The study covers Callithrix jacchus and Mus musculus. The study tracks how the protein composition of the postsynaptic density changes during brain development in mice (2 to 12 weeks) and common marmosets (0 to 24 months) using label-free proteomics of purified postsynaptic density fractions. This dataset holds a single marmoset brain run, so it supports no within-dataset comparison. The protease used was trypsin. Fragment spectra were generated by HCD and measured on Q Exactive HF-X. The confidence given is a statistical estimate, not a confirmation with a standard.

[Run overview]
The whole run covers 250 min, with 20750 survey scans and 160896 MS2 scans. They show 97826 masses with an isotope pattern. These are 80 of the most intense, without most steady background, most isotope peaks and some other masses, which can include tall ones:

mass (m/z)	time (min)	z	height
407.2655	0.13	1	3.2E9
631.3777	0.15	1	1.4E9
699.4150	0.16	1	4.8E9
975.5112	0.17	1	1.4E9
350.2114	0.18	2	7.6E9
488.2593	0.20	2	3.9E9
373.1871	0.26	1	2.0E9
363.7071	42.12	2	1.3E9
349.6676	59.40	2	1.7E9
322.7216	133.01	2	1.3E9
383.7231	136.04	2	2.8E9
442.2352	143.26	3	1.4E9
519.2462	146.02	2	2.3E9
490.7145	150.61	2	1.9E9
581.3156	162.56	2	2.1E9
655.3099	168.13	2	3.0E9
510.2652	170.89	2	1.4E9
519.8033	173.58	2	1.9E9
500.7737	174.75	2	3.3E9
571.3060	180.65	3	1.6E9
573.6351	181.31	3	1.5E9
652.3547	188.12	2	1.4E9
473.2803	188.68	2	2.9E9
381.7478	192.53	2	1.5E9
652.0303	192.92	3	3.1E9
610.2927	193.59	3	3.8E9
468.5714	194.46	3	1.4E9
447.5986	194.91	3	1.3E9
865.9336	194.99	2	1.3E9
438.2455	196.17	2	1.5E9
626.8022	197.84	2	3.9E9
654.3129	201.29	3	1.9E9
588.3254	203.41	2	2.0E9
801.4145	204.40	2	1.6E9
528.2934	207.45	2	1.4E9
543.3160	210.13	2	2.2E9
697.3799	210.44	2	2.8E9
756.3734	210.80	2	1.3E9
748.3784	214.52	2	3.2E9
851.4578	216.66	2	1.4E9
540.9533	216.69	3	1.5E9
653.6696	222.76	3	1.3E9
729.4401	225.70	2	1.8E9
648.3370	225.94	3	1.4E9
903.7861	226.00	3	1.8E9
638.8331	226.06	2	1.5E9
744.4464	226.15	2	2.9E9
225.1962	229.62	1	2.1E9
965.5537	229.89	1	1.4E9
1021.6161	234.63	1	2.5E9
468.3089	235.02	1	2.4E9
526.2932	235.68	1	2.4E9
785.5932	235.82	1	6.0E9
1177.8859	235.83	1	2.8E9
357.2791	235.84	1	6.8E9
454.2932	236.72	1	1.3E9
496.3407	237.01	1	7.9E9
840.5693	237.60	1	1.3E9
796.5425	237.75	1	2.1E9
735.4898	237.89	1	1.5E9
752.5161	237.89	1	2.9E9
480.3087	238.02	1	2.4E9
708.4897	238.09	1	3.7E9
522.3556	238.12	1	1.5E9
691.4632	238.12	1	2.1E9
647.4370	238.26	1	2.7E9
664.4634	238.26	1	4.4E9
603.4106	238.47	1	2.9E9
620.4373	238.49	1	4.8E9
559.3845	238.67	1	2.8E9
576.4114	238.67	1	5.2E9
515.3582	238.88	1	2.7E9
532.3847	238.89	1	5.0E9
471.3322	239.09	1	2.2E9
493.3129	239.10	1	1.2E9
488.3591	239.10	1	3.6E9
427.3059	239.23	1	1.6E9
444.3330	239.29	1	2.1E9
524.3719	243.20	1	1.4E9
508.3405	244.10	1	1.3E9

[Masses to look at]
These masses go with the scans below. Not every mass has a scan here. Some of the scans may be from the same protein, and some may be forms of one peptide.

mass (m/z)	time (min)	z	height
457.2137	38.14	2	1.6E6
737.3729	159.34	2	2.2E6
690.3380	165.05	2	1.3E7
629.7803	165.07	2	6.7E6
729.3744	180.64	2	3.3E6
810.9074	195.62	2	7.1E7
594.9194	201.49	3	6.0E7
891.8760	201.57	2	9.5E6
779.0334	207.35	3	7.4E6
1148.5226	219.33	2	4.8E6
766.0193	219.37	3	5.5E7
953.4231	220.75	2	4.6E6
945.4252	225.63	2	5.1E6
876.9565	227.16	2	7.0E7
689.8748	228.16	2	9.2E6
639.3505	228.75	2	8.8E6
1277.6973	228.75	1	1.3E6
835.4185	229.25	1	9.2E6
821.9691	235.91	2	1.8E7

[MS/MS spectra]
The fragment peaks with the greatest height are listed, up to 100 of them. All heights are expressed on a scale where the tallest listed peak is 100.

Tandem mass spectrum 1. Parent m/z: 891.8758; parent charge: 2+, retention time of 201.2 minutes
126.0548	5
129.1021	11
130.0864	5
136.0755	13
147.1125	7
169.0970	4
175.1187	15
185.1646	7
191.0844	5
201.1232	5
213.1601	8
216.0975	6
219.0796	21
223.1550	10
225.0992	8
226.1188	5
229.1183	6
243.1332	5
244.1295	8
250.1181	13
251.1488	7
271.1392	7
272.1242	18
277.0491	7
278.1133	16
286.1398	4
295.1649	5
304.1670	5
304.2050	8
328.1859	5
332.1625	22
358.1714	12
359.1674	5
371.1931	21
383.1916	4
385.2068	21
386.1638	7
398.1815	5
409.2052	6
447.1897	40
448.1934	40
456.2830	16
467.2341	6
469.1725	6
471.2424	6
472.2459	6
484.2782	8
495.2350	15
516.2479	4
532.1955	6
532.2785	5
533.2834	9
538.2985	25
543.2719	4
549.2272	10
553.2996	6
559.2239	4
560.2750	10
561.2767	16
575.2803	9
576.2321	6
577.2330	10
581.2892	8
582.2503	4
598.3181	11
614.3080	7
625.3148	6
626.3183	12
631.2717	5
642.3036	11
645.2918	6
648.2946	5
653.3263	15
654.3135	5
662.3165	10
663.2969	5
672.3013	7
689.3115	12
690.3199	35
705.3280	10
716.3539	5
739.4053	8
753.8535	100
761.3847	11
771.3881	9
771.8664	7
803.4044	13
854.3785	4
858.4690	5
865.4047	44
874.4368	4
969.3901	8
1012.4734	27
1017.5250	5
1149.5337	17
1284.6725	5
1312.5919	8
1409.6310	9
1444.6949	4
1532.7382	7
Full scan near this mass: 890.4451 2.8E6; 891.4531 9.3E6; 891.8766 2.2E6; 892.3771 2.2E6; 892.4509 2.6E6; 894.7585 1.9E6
Proposed sequence: C(cm)DPPYHFPDDLSYR
Match confidence: 0.99
Protein: Contactin-1 (CNTN1, U3BT82)
Fragment ions: [(175.12, "y1"), (538.30, "y4"), (653.33, "y5"), (865.40, "y7"), (1012.47, "y8"), (1149.53, "y9"), (1312.59, "y10"), (705.33, "y11++"), (753.85, "y12++"), (277.05, "b2"), (648.29, "y10-NH3++"), (398.18, "internal-PYH"), (495.24, "internal-PPYH"), (642.30, "internal-PPYHF"), (136.08, "immonium Y")]

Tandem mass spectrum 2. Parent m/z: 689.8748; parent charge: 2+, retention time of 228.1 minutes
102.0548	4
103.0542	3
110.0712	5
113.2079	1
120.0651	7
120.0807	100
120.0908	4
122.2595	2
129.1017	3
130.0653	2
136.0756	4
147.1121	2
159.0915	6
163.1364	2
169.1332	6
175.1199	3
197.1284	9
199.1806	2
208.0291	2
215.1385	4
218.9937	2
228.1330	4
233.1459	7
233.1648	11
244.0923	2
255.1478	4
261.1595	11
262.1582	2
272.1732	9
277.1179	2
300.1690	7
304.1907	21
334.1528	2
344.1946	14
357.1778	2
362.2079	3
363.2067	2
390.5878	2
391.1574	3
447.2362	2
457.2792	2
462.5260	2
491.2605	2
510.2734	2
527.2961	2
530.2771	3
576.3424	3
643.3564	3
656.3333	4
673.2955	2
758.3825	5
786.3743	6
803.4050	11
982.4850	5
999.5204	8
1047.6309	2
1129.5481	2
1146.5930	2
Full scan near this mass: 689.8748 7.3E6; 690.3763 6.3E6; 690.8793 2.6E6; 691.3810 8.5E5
Proposed sequence: WLLNEFPVFIT
Match confidence: 0.99
Protein: Contactin-1 (CNTN1, U3BT82)
Fragment ions: [(120.07, "y1"), (233.15, "y2"), (576.34, "y5"), (300.17, "b2"), (527.30, "b4"), (656.33, "b5"), (803.41, "b6"), (999.52, "b8"), (1146.59, "b9"), (102.05, "y1-H2O"), (215.14, "y2-H2O"), (362.21, "y3-H2O"), (510.27, "b4-NH3"), (786.37, "b6-NH3"), (272.17, "a2"), (169.13, "internal-PV-CO"), (197.13, "internal-PV"), (228.13, "internal-LN"), (233.16, "internal-FI-CO"), (244.09, "internal-NE"), (261.16, "internal-FI"), (277.12, "internal-EF"), (344.19, "internal-FPV"), (357.18, "internal-LNE"), (391.16, "internal-NEF"), (457.28, "internal-PVFI"), (491.26, "internal-FPVF"), (120.08, "immonium F"), (159.09, "immonium W")]

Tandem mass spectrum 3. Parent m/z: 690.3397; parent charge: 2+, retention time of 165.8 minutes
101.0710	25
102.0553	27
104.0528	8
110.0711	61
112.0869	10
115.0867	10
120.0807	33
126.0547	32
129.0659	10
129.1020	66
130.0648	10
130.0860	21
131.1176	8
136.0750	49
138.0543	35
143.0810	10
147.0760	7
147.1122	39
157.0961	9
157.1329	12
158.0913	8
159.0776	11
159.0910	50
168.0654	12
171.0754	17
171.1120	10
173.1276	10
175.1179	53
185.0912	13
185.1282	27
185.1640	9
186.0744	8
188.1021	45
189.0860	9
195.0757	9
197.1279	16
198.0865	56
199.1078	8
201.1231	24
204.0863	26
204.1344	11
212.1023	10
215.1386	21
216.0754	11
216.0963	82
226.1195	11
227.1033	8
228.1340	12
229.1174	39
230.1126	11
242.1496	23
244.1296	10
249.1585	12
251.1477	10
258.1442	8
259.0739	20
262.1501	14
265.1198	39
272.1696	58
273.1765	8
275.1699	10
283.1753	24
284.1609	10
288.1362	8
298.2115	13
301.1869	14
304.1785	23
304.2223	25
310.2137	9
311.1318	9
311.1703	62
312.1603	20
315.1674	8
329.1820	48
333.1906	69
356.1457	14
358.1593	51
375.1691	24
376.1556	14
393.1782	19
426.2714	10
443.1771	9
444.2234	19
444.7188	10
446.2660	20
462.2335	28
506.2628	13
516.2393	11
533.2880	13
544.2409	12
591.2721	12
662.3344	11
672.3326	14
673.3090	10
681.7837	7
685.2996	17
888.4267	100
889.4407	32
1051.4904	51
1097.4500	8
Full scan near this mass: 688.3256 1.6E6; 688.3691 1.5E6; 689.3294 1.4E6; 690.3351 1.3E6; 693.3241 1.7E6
Proposed sequence: NTIYPEESLEGK
Match confidence: 0.99
Protein: Contactin-1 (CNTN1, U3BT82)
Fragment ions: [(147.11, "y1"), (204.13, "y2"), (446.27, "y4"), (533.29, "y5"), (662.33, "y6"), (888.43, "y8"), (444.72, "y8++"), (1051.49, "y9"), (216.10, "b2"), (329.18, "b3"), (129.10, "y1-H2O"), (130.09, "y1-NH3"), (315.17, "y3-H2O"), (198.09, "b2-H2O"), (311.17, "b3-H2O"), (312.16, "b3-NH3"), (188.10, "a2"), (301.19, "a3"), (356.15, "internal-PEE"), (443.18, "internal-PEES"), (685.30, "internal-PEESLE"), (102.06, "immonium E"), (136.08, "immonium Y")]

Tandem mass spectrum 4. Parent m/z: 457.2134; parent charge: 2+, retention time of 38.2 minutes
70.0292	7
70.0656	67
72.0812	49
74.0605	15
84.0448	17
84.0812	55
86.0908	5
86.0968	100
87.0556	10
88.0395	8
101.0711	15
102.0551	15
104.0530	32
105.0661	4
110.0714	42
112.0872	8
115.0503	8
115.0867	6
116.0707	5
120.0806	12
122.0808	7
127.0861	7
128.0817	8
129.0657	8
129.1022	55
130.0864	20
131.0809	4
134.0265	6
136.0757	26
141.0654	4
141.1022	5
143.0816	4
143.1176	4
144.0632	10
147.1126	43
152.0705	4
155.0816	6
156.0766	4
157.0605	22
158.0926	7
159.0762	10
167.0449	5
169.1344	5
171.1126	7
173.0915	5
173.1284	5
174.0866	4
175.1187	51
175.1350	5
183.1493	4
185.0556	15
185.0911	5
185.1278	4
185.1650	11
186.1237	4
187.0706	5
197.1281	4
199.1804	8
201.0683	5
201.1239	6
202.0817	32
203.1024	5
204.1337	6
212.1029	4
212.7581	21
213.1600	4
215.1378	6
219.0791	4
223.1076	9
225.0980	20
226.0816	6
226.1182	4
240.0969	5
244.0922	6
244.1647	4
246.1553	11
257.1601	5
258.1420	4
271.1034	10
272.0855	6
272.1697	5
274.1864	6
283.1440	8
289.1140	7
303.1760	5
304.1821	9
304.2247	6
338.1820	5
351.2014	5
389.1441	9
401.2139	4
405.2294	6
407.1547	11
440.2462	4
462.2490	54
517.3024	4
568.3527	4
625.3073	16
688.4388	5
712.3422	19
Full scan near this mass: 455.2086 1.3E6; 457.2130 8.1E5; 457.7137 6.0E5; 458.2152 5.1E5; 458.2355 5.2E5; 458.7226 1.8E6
Proposed sequence: SNSYGMVR
Match confidence: 0.99
Protein: Contactin-1 (CNTN1, U3BT82)
Fragment ions: [(175.12, "y1"), (274.19, "y2"), (405.23, "y3"), (462.25, "y4"), (625.31, "y5"), (712.34, "y6"), (202.08, "b2"), (289.11, "b3"), (158.09, "y1-NH3"), (257.16, "y2-NH3"), (185.06, "b2-NH3"), (271.10, "b3-H2O"), (272.09, "b3-NH3"), (174.09, "a2"), (72.08, "immonium V"), (87.06, "immonium N"), (104.05, "immonium M"), (112.09, "immonium R-NH3"), (136.08, "immonium Y")]

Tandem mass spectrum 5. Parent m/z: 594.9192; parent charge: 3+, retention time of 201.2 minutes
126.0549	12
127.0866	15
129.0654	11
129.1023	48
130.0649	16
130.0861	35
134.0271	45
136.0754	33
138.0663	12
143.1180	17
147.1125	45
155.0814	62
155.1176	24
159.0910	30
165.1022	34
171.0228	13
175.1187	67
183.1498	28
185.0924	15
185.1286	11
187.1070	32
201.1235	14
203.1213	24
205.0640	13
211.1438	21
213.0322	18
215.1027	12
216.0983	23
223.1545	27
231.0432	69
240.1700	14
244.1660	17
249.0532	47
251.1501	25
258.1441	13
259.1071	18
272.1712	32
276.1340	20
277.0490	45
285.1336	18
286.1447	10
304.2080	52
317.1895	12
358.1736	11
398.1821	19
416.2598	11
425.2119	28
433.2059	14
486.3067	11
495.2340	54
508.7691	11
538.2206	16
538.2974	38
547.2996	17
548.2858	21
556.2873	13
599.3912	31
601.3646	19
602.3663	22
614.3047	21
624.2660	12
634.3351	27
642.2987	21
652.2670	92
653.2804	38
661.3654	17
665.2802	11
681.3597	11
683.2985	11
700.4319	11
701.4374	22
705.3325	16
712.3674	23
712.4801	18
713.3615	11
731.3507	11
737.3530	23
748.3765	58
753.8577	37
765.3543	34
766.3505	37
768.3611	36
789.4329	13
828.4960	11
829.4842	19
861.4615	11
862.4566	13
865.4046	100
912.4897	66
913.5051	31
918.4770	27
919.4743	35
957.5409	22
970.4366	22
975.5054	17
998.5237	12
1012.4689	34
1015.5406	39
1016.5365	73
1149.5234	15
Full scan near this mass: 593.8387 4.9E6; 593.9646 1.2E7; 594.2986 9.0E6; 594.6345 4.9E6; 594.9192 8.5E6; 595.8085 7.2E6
The same neutral mass as scan 1, in a different charge state and at about the same time. Recurring here: that scan's b2, y1, y4, y7, y8, y9, y11++ and y12++.
Proposed sequence: C(cm)DPPYHFPDDLSYR
Match confidence: 0.99
Protein: Contactin-1 (CNTN1, U3BT82)
Fragment ions: [(175.12, "y1"), (425.21, "y3"), (538.30, "y4"), (768.36, "y6"), (865.40, "y7"), (433.21, "y7++"), (1012.47, "y8"), (1149.52, "y9"), (705.33, "y11++"), (753.86, "y12++"), (277.05, "b2"), (134.03, "a1"), (249.05, "a2"), (358.17, "internal-PPY"), (398.18, "internal-PYH"), (495.23, "internal-PPYH"), (642.30, "internal-PPYHF"), (136.08, "immonium Y")]

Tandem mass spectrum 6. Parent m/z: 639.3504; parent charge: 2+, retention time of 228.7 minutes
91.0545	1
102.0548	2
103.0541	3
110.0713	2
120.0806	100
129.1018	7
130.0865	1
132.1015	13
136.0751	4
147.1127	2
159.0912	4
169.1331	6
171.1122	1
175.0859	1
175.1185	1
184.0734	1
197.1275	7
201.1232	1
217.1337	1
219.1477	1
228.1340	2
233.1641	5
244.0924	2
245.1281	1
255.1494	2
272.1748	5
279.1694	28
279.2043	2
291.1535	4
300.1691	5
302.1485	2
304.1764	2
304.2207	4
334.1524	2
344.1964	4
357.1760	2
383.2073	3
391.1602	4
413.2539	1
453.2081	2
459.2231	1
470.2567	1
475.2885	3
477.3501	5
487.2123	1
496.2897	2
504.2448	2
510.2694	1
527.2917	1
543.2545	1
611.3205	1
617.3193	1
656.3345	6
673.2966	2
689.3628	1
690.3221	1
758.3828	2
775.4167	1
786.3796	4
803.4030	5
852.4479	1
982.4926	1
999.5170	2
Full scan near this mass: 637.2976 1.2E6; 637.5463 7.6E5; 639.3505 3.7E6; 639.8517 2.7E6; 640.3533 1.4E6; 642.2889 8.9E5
Compared with scan 2, the neutral mass is about 101.05 Da lighter. Shared peaks include that scan's b2, b4, b5, b6 and b8. Shifted by that mass: that scan's y2 to 132.10 (y1 here), y5 to 475.29 (y4 here).
Proposed sequence: WLLNEFPVFI
Match confidence: 0.99
Protein: Contactin-1 (CNTN1, U3BT82)
Fragment ions: [(132.10, "y1"), (279.17, "y2"), (475.29, "y4"), (300.17, "b2"), (413.25, "b3"), (527.29, "b4"), (656.33, "b5"), (803.40, "b6"), (999.52, "b8"), (510.27, "b4-NH3"), (786.38, "b6-NH3"), (982.49, "b8-NH3"), (272.17, "a2"), (169.13, "internal-PV-CO"), (197.13, "internal-PV"), (217.13, "internal-FP-CO"), (228.13, "internal-LN"), (244.09, "internal-NE"), (245.13, "internal-FP"), (344.20, "internal-FPV"), (357.18, "internal-LNE"), (391.16, "internal-NEF"), (470.26, "internal-LLNE"), (504.24, "internal-LNEF"), (102.05, "immonium E"), (120.08, "immonium F"), (159.09, "immonium W")]

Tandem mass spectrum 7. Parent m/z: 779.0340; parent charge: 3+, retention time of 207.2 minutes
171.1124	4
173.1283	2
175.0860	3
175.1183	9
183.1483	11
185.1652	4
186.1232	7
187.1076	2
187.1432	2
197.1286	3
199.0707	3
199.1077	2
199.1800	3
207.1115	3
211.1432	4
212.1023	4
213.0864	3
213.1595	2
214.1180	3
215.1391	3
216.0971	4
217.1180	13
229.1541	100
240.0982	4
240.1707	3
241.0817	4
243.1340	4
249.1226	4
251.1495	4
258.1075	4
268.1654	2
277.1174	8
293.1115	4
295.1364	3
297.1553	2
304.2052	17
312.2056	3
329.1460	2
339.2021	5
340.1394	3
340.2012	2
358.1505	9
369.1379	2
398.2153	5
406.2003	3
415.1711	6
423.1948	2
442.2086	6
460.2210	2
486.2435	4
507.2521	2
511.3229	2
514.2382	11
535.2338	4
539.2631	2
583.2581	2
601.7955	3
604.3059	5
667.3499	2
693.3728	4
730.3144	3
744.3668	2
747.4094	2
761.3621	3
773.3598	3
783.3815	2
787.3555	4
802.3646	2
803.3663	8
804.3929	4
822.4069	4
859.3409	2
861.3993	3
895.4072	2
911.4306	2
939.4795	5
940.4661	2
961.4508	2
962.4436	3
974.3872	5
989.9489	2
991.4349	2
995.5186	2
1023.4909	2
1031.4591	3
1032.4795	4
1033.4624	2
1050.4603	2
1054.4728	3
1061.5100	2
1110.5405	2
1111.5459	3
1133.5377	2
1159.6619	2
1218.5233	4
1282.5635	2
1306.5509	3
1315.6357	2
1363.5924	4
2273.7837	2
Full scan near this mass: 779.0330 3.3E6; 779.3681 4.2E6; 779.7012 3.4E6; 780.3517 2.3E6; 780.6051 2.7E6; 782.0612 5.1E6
Proposed sequence: YGHGVSEEDKGFGPIFEEQPI
Match confidence: 0.99
Protein: Contactin-1 (CNTN1, U3BT82)
Fragment ions: [(229.15, "y2"), (911.43, "y16++"), (358.15, "b3"), (415.17, "b4"), (514.24, "b5"), (730.31, "b7"), (859.34, "b8"), (974.39, "b9"), (1306.55, "b12"), (1363.59, "b13"), (787.36, "b15++"), (989.95, "b18++"), (211.14, "y2-H2O"), (339.20, "y3-H2O"), (744.37, "y6-H2O"), (340.14, "b3-H2O"), (583.26, "b6-H2O"), (486.24, "a5"), (773.36, "p-NH3+++"), (268.17, "internal-GPI")]

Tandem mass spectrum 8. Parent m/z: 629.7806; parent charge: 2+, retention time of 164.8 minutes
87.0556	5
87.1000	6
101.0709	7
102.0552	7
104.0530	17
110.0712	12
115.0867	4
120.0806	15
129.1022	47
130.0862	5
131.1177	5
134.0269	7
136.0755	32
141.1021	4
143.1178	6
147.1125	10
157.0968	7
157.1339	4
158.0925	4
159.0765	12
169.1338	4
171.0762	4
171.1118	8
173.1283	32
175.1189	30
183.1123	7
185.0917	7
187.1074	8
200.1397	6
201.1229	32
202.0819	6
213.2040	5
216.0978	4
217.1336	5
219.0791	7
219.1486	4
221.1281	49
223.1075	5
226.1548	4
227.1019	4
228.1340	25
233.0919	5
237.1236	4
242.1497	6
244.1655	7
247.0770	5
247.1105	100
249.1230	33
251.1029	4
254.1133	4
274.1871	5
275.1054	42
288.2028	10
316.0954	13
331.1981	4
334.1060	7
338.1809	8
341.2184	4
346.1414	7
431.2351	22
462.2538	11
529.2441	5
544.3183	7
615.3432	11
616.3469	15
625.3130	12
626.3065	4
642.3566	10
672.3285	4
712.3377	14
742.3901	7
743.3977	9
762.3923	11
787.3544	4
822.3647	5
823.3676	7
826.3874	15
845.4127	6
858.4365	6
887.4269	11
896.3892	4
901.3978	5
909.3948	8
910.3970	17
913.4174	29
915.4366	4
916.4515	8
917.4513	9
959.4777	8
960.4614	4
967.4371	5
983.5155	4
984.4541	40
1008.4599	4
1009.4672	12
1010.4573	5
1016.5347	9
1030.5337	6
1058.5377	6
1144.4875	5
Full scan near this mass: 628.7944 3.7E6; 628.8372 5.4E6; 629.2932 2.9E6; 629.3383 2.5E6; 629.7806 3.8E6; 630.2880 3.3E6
Compared with scan 4, this peptide measures about 345.13 Da heavier. Recurring here: that scan's y1, y2, y5 and y6.
Proposed sequence: C(cm)LASNSYGMVR
Match confidence: 0.99
Protein: Contactin-1 (CNTN1, U3BT82)
Fragment ions: [(175.12, "y1"), (274.19, "y2"), (625.31, "y5"), (712.34, "y6"), (826.39, "y7"), (913.42, "y8"), (984.45, "y9"), (275.11, "b2"), (346.14, "b3"), (158.09, "y1-NH3"), (896.39, "y8-NH3"), (967.44, "y9-NH3"), (134.03, "a1"), (247.11, "a2"), (87.06, "immonium N"), (104.05, "immonium M"), (136.08, "immonium Y")]

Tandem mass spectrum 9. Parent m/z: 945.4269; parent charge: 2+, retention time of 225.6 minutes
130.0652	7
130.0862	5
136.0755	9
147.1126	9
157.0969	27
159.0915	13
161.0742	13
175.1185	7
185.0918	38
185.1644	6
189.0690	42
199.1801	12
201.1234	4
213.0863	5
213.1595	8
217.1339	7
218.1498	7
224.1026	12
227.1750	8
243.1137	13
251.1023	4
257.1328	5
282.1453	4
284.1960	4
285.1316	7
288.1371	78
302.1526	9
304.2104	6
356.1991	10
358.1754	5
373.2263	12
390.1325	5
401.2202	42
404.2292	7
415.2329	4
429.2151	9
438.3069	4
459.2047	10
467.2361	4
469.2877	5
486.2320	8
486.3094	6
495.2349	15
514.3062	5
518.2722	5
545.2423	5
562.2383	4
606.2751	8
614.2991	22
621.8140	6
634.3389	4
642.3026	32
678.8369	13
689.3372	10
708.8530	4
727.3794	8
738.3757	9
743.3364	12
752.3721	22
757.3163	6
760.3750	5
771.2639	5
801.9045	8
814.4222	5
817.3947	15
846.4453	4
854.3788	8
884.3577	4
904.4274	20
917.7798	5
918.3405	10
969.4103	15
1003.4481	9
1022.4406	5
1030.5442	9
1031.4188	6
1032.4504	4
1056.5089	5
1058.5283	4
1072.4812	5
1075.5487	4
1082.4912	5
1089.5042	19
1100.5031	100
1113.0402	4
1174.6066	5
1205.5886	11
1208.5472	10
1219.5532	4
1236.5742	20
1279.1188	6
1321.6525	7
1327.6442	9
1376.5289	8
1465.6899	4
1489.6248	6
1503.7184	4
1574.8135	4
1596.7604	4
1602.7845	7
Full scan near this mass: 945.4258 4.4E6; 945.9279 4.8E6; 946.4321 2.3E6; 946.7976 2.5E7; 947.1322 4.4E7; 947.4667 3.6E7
Proposed sequence: GMVLLC(cm)DPPYHFPDDL
Match confidence: 0.99
Protein: Contactin-1 (CNTN1, U3BT82)
Fragment ions: [(459.20, "y4"), (606.28, "y5"), (743.34, "y6"), (1003.45, "y8"), (1100.50, "y9"), (1376.53, "y11"), (1489.62, "y12"), (189.07, "b2"), (288.14, "b3"), (401.22, "b4"), (514.31, "b5"), (1082.49, "y9-H2O"), (161.07, "a2"), (373.23, "a4"), (486.31, "a5"), (358.18, "internal-PPY"), (390.13, "internal-LC(cm)D"), (495.23, "internal-PPYH"), (642.30, "internal-PPYHF"), (136.08, "immonium Y")]

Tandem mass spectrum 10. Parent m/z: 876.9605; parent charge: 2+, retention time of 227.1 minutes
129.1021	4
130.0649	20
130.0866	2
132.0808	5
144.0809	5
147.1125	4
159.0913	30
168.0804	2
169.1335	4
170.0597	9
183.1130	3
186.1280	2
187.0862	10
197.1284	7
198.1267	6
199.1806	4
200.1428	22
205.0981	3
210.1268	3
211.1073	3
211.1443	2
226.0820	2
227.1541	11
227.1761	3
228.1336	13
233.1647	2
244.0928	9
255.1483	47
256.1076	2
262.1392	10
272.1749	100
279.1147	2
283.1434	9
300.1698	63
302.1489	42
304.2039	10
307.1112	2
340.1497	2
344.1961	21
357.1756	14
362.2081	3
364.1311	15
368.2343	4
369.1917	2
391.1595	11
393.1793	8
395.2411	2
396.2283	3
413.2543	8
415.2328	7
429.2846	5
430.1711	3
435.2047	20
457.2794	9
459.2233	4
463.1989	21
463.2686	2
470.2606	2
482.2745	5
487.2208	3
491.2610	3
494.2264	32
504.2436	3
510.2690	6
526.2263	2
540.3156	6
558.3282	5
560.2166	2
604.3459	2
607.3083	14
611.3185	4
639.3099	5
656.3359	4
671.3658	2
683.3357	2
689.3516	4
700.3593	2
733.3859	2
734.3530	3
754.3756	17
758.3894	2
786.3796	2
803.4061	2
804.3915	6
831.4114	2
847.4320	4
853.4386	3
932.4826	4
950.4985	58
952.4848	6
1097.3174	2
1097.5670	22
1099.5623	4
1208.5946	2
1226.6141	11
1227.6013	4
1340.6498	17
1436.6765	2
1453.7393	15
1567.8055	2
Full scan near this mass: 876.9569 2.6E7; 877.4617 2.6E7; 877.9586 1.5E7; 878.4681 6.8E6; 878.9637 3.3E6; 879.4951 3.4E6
Against scan 2, the neutral mass is about 374.17 Da heavier. Shared peaks include that scan's b2, b5 and b6. Shifted by that mass: scan 2's y1 to 494.23 (y4 here), y2 to 607.31 (y5 here), y5 to 950.50 (y8 here).
Proposed sequence: WLLNEFPVFITMDK
Match confidence: 0.90
Protein: Contactin-1 (CNTN1, U3BT82)
Fragment ions: [(147.11, "y1"), (262.14, "y2"), (393.18, "y3"), (494.23, "y4"), (607.31, "y5"), (754.38, "y6"), (853.44, "y7"), (950.50, "y8"), (1097.57, "y9"), (1226.61, "y10"), (1340.65, "y11"), (1453.74, "y12"), (300.17, "b2"), (413.25, "b3"), (656.34, "b5"), (803.41, "b6"), (129.10, "y1-H2O"), (130.09, "y1-NH3"), (932.48, "y8-H2O"), (1208.59, "y10-H2O"), (395.24, "b3-H2O"), (510.27, "b4-NH3"), (639.31, "b5-NH3"), (786.38, "b6-NH3"), (272.17, "a2"), (169.13, "internal-PV-CO"), (197.13, "internal-PV"), (199.18, "internal-LL-CO"), (226.08, "internal-NE-H2O"), (227.18, "internal-LL"), (228.13, "internal-LN"), (244.09, "internal-NE"), (344.20, "internal-FPV"), (357.18, "internal-LNE"), (362.21, "internal-FIT"), (391.16, "internal-NEF"), (457.28, "internal-PVFI"), (470.26, "internal-LLNE"), (491.26, "internal-FPVF"), (504.24, "internal-LNEF"), (558.33, "internal-PVFIT"), (159.09, "immonium W")]

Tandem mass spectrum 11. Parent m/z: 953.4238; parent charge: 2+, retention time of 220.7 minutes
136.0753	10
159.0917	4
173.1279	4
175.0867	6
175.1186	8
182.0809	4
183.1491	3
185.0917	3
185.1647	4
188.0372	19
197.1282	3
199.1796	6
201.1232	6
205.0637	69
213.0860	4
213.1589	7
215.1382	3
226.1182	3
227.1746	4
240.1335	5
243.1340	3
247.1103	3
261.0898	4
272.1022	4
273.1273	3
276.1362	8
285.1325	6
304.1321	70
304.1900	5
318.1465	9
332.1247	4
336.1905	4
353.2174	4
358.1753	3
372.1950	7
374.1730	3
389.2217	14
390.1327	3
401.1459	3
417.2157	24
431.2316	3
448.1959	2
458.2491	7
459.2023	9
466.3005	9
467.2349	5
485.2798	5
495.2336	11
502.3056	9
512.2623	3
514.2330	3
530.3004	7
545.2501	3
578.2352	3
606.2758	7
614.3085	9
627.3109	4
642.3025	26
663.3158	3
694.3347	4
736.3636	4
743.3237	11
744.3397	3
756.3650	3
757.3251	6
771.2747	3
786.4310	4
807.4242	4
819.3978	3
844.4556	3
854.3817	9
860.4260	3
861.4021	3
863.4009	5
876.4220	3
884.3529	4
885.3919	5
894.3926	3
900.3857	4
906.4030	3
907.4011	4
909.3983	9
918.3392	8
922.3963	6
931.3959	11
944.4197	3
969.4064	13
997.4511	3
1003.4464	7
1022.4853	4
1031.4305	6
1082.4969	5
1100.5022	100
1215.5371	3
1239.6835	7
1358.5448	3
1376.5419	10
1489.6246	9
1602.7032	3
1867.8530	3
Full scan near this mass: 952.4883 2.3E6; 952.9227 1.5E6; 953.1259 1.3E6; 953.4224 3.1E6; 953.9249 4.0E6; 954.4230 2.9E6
Against scan 9, this peptide measures about 15.99 Da heavier. Shared peaks include scan 9's y4, y5, y8, y9, y11 and y12. Shifted by that mass: that scan's b2 to 205.06, b3 to 304.13, b4 to 417.22, b5 to 530.30.
Proposed sequence: GM(ox)VLLC(cm)DPPYHFPDDL
Match confidence: 0.99
Protein: Contactin-1 (CNTN1, U3BT82)
Fragment ions: [(459.20, "y4"), (606.28, "y5"), (906.40, "y7"), (1003.45, "y8"), (1100.50, "y9"), (1215.54, "y10"), (1376.54, "y11"), (1489.62, "y12"), (1602.70, "y13"), (205.06, "b2"), (304.13, "b3"), (417.22, "b4"), (530.30, "b5"), (1082.50, "y9-H2O"), (1358.54, "y11-H2O"), (240.13, "b3-CH4SO"), (353.22, "b4-CH4SO"), (466.30, "b5-CH4SO"), (627.31, "b6-CH4SO"), (885.39, "b8-H2O"), (276.14, "a3"), (389.22, "a4"), (502.31, "a5"), (944.42, "p-H2O++"), (185.09, "internal-DP-CO"), (185.16, "internal-VL-CO"), (199.18, "internal-LL-CO"), (213.09, "internal-DP"), (213.16, "internal-VL"), (227.17, "internal-LL"), (247.11, "internal-M(ox)V"), (285.13, "internal-HF"), (358.18, "internal-PPY"), (390.13, "internal-LC(cm)D"), (448.20, "internal-YHF"), (495.23, "internal-PPYH"), (545.25, "internal-PYHF"), (642.30, "internal-PPYHF"), (757.33, "internal-PYHFPD"), (136.08, "immonium Y")]

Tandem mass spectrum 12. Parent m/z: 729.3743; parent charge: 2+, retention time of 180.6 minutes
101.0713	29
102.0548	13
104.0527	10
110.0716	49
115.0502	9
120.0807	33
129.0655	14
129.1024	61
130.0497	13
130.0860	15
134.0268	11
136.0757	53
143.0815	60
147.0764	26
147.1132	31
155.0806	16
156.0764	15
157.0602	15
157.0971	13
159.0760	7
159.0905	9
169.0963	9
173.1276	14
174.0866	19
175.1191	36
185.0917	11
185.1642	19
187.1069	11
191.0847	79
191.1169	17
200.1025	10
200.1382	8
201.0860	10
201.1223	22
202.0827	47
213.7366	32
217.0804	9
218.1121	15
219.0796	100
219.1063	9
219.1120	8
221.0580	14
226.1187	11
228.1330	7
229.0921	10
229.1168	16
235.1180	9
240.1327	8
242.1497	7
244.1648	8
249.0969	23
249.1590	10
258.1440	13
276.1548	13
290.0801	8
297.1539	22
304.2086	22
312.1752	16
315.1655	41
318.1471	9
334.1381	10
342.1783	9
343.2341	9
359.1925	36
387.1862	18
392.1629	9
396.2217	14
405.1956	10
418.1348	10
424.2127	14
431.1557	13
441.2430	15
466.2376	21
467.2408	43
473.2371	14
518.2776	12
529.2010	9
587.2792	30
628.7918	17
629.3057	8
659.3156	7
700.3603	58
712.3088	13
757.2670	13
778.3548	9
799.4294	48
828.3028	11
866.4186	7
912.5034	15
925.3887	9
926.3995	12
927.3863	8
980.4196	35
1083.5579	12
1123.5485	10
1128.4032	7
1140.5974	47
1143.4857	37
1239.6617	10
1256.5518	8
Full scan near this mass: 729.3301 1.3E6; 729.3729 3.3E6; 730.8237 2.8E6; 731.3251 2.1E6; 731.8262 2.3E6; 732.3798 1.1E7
Proposed sequence: SMVGGNLVINNPDK
Match confidence: 0.99
Protein: Contactin-1 (CNTN1, U3BT82)
Fragment ions: [(147.11, "y1"), (359.19, "y3"), (473.24, "y4"), (587.28, "y5"), (700.36, "y6"), (799.43, "y7"), (912.50, "y8"), (1083.56, "y10"), (1140.60, "y11"), (1239.66, "y12"), (219.08, "b2"), (318.15, "b3"), (659.32, "b7"), (129.10, "y1-H2O"), (130.09, "y1-NH3"), (529.20, "b6-NH3"), (191.08, "a2"), (229.09, "internal-GGN"), (342.18, "internal-INN"), (441.24, "internal-VINN"), (104.05, "immonium M")]

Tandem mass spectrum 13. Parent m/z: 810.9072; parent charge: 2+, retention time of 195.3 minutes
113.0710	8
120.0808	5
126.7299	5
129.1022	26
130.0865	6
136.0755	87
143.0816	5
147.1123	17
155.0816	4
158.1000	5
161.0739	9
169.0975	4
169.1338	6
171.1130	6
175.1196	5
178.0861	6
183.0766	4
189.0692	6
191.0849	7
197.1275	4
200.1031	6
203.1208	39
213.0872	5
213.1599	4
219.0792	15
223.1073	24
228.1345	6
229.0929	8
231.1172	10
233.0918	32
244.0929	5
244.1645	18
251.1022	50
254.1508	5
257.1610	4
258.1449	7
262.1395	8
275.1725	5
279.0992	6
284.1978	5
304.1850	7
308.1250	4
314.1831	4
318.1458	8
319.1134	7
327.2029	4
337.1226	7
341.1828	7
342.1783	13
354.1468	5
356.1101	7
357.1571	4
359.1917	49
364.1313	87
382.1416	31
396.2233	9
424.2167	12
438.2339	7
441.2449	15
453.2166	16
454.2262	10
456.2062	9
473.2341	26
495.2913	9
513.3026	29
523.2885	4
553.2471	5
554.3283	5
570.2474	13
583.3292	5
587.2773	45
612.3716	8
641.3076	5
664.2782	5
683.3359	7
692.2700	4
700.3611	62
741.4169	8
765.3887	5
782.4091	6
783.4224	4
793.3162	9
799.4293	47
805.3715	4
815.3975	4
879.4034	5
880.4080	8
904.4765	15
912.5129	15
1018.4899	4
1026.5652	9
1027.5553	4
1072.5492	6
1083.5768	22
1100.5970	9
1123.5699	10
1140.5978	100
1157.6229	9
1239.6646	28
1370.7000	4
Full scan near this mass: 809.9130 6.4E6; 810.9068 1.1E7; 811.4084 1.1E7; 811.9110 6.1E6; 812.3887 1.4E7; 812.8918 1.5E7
Relative to scan 12, the neutral mass is about 163.07 Da heavier. The peaks in common include that scan's y4, y5, y6, y7, y8, y10, y11 and y12. Shifted by that mass: scan 12's b2 to 382.14 (b3 here).
Proposed sequence: YSMVGGNLVINNPDK
Match confidence: 0.99
Protein: Contactin-1 (CNTN1, U3BT82)
Fragment ions: [(147.11, "y1"), (262.14, "y2"), (359.19, "y3"), (473.23, "y4"), (587.28, "y5"), (700.36, "y6"), (799.43, "y7"), (912.51, "y8"), (1026.57, "y9"), (1083.58, "y10"), (1140.60, "y11"), (1239.66, "y12"), (1370.70, "y13"), (251.10, "b2"), (382.14, "b3"), (129.10, "y1-H2O"), (130.09, "y1-NH3"), (341.18, "y3-H2O"), (456.21, "y4-NH3"), (570.25, "y5-NH3"), (683.34, "y6-NH3"), (782.41, "y7-NH3"), (1123.57, "y11-NH3"), (233.09, "b2-H2O"), (364.13, "b3-H2O"), (692.27, "b7-NH3"), (223.11, "a2"), (354.15, "a3"), (191.08, "internal-SM-CO"), (203.12, "internal-MV-CO"), (213.09, "internal-PD"), (213.16, "internal-LV"), (219.08, "internal-SM"), (228.13, "internal-NL"), (229.09, "internal-NN"), (231.12, "internal-MV"), (318.15, "internal-SMV"), (327.20, "internal-NLV"), (342.18, "internal-INN"), (441.24, "internal-VINN"), (136.08, "immonium Y")]

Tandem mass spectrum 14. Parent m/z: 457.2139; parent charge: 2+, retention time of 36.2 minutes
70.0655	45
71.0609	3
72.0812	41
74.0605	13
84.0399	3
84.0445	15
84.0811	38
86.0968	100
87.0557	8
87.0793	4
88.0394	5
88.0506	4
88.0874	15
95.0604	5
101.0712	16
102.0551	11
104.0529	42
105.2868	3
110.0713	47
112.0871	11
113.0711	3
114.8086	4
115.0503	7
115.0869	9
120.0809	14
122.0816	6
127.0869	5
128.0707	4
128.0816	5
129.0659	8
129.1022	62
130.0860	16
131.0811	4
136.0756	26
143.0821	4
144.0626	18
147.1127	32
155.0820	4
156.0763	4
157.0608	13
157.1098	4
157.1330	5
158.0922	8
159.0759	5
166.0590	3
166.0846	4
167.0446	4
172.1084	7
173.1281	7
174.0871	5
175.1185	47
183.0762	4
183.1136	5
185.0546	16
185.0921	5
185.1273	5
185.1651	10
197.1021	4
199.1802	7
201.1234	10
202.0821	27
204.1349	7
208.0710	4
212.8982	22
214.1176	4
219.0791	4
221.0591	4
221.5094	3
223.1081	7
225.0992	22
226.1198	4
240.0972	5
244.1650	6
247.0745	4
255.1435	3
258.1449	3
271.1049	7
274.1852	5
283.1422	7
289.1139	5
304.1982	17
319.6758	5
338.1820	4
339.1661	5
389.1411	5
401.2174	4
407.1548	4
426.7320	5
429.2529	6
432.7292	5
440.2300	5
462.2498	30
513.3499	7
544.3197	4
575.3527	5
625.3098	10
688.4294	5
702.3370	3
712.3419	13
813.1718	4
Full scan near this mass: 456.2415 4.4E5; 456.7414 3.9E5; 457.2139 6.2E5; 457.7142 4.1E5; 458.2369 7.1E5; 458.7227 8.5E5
Same precursor as scan 4, but 2 min earlier. Recurring here: scan 4's b2, b3, y1, y2, y4, y5 and y6.
Proposed sequence: SNSYGMVR
Match confidence: 0.95
Protein: Contactin-1 (CNTN1, U3BT82)
Fragment ions: [(175.12, "y1"), (274.19, "y2"), (462.25, "y4"), (625.31, "y5"), (712.34, "y6"), (202.08, "b2"), (289.11, "b3"), (157.11, "y1-H2O"), (158.09, "y1-NH3"), (185.05, "b2-NH3"), (271.10, "b3-H2O"), (174.09, "a2"), (72.08, "immonium V"), (87.06, "immonium N"), (104.05, "immonium M"), (112.09, "immonium R-NH3"), (136.08, "immonium Y")]

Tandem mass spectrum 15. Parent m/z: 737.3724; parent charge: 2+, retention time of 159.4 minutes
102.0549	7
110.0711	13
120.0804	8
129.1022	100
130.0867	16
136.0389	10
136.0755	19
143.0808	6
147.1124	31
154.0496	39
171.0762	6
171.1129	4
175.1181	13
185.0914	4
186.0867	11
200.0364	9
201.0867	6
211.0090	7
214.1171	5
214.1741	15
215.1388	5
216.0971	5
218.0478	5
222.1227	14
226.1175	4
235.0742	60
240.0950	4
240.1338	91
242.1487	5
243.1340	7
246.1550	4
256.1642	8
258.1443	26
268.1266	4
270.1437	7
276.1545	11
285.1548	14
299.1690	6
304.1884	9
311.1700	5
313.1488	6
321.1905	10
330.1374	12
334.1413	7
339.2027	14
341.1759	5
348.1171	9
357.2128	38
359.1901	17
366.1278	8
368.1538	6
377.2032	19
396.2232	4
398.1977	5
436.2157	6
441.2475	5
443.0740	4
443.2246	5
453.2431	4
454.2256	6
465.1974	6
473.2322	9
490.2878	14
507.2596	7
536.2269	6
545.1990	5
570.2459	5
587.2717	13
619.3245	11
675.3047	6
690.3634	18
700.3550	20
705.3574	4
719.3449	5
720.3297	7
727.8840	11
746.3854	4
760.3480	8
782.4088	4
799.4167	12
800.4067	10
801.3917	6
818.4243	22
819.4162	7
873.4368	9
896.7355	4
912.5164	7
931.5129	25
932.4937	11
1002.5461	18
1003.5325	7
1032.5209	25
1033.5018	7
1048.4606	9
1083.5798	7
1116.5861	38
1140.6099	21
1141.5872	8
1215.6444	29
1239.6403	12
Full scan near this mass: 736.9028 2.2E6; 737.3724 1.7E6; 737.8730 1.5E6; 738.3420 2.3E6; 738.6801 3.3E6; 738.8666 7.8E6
Compared with scan 12, this peptide measures about 16.00 Da heavier. Shared peaks include scan 12's y4, y5, y6, y7, y8, y10, y11 and y12. Moved by the same mass: scan 12's b2 to 235.07, b3 to 334.14, b7 to 675.30.
Proposed sequence: SM(ox)VGGNLVINNPDK
Match confidence: 0.99
Protein: Contactin-1 (CNTN1, U3BT82)
Fragment ions: [(147.11, "y1"), (359.19, "y3"), (473.23, "y4"), (587.27, "y5"), (700.36, "y6"), (799.42, "y7"), (912.52, "y8"), (1083.58, "y10"), (1140.61, "y11"), (1239.64, "y12"), (235.07, "b2"), (334.14, "b3"), (675.30, "b7"), (129.10, "y1-H2O"), (130.09, "y1-NH3"), (341.18, "y3-H2O"), (570.25, "y5-NH3"), (782.41, "y7-NH3"), (171.08, "b2-CH4SO"), (270.14, "b3-CH4SO"), (545.20, "b6-NH3")]

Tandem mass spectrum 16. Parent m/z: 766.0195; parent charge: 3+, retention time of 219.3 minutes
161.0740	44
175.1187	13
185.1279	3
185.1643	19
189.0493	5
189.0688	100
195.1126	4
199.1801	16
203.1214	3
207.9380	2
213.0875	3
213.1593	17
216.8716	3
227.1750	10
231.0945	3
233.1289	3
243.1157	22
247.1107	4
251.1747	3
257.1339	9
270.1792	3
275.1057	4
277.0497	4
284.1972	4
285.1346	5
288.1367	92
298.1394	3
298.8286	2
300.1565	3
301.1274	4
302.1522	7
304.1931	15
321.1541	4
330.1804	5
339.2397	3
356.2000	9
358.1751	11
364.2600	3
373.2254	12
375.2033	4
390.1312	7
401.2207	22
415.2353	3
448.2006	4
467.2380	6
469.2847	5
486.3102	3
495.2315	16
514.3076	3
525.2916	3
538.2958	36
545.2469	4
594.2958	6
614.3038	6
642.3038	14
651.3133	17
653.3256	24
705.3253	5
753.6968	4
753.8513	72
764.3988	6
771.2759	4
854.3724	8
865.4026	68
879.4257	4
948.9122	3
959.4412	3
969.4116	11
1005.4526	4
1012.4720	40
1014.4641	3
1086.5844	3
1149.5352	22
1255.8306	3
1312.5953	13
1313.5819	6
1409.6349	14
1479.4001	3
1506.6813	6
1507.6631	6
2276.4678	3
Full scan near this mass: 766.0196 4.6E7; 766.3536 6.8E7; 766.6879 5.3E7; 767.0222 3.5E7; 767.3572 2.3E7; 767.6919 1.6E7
Compared with scan 9, the neutral mass is about 406.20 Da heavier. Shared peaks include scan 9's b2, b3, b4 and b5. Shifted by that mass: scan 9's y4 to 865.40 (y7 here), y5 to 1012.47 (y8 here), y6 to 1149.54 (y9 here), y8 to 1409.63 (y11 here).
Proposed sequence: GMVLLC(cm)DPPYHFPDDLSYR
Match confidence: 0.99
Protein: Contactin-1 (CNTN1, U3BT82)
Fragment ions: [(175.12, "y1"), (538.30, "y4"), (653.33, "y5"), (865.40, "y7"), (1012.47, "y8"), (1149.54, "y9"), (1312.60, "y10"), (1409.63, "y11"), (705.33, "y11++"), (753.85, "y12++"), (189.07, "b2"), (288.14, "b3"), (401.22, "b4"), (514.31, "b5"), (321.15, "y2-NH3"), (161.07, "a2"), (373.23, "a4"), (486.31, "a5"), (185.16, "internal-VL-CO"), (195.11, "internal-PP"), (199.18, "internal-LL-CO"), (213.09, "internal-DP"), (213.16, "internal-VL"), (227.18, "internal-LL"), (247.11, "internal-LC(cm)-CO"), (275.11, "internal-LC(cm)"), (277.05, "internal-C(cm)D"), (285.13, "internal-HF"), (301.13, "internal-YH"), (358.18, "internal-PPY"), (390.13, "internal-LC(cm)D"), (495.23, "internal-PPYH"), (545.25, "internal-PYHF"), (642.30, "internal-PPYHF")]

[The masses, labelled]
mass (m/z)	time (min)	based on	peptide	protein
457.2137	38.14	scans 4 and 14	SNSYGMVR	CNTN1
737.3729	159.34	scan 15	SM(ox)VGGNLVINNPDK	CNTN1
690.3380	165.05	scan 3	NTIYPEESLEGK	CNTN1
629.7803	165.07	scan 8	C(cm)LASNSYGMVR	CNTN1
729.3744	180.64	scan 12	SMVGGNLVINNPDK	CNTN1
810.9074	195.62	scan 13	YSMVGGNLVINNPDK	CNTN1
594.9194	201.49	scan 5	C(cm)DPPYHFPDDLSYR	CNTN1
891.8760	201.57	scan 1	C(cm)DPPYHFPDDLSYR	CNTN1
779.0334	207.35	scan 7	YGHGVSEEDKGFGPIFEEQPI	CNTN1
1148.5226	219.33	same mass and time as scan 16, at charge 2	GMVLLC(cm)DPPYHFPDDLSYR	CNTN1
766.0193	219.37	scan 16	GMVLLC(cm)DPPYHFPDDLSYR	CNTN1
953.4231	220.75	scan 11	GM(ox)VLLC(cm)DPPYHFPDDL	CNTN1
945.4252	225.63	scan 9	GMVLLC(cm)DPPYHFPDDL	CNTN1
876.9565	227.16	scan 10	WLLNEFPVFITMDK	CNTN1
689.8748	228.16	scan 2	WLLNEFPVFIT	CNTN1
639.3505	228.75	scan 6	WLLNEFPVFI	CNTN1
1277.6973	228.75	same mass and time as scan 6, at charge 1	WLLNEFPVFI	CNTN1
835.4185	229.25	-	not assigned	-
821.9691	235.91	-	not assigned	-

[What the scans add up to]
- Scans 1, 2, 3, 4, 5, 6, 7, 8, 9, 10, 11, 12, 13, 14, 15 and 16: 12 peptides of Contactin-1 (CNTN1, U3BT82). These scans cover residues 28-60, 91-105, 114-124 and 153-185 of its 1018 residues.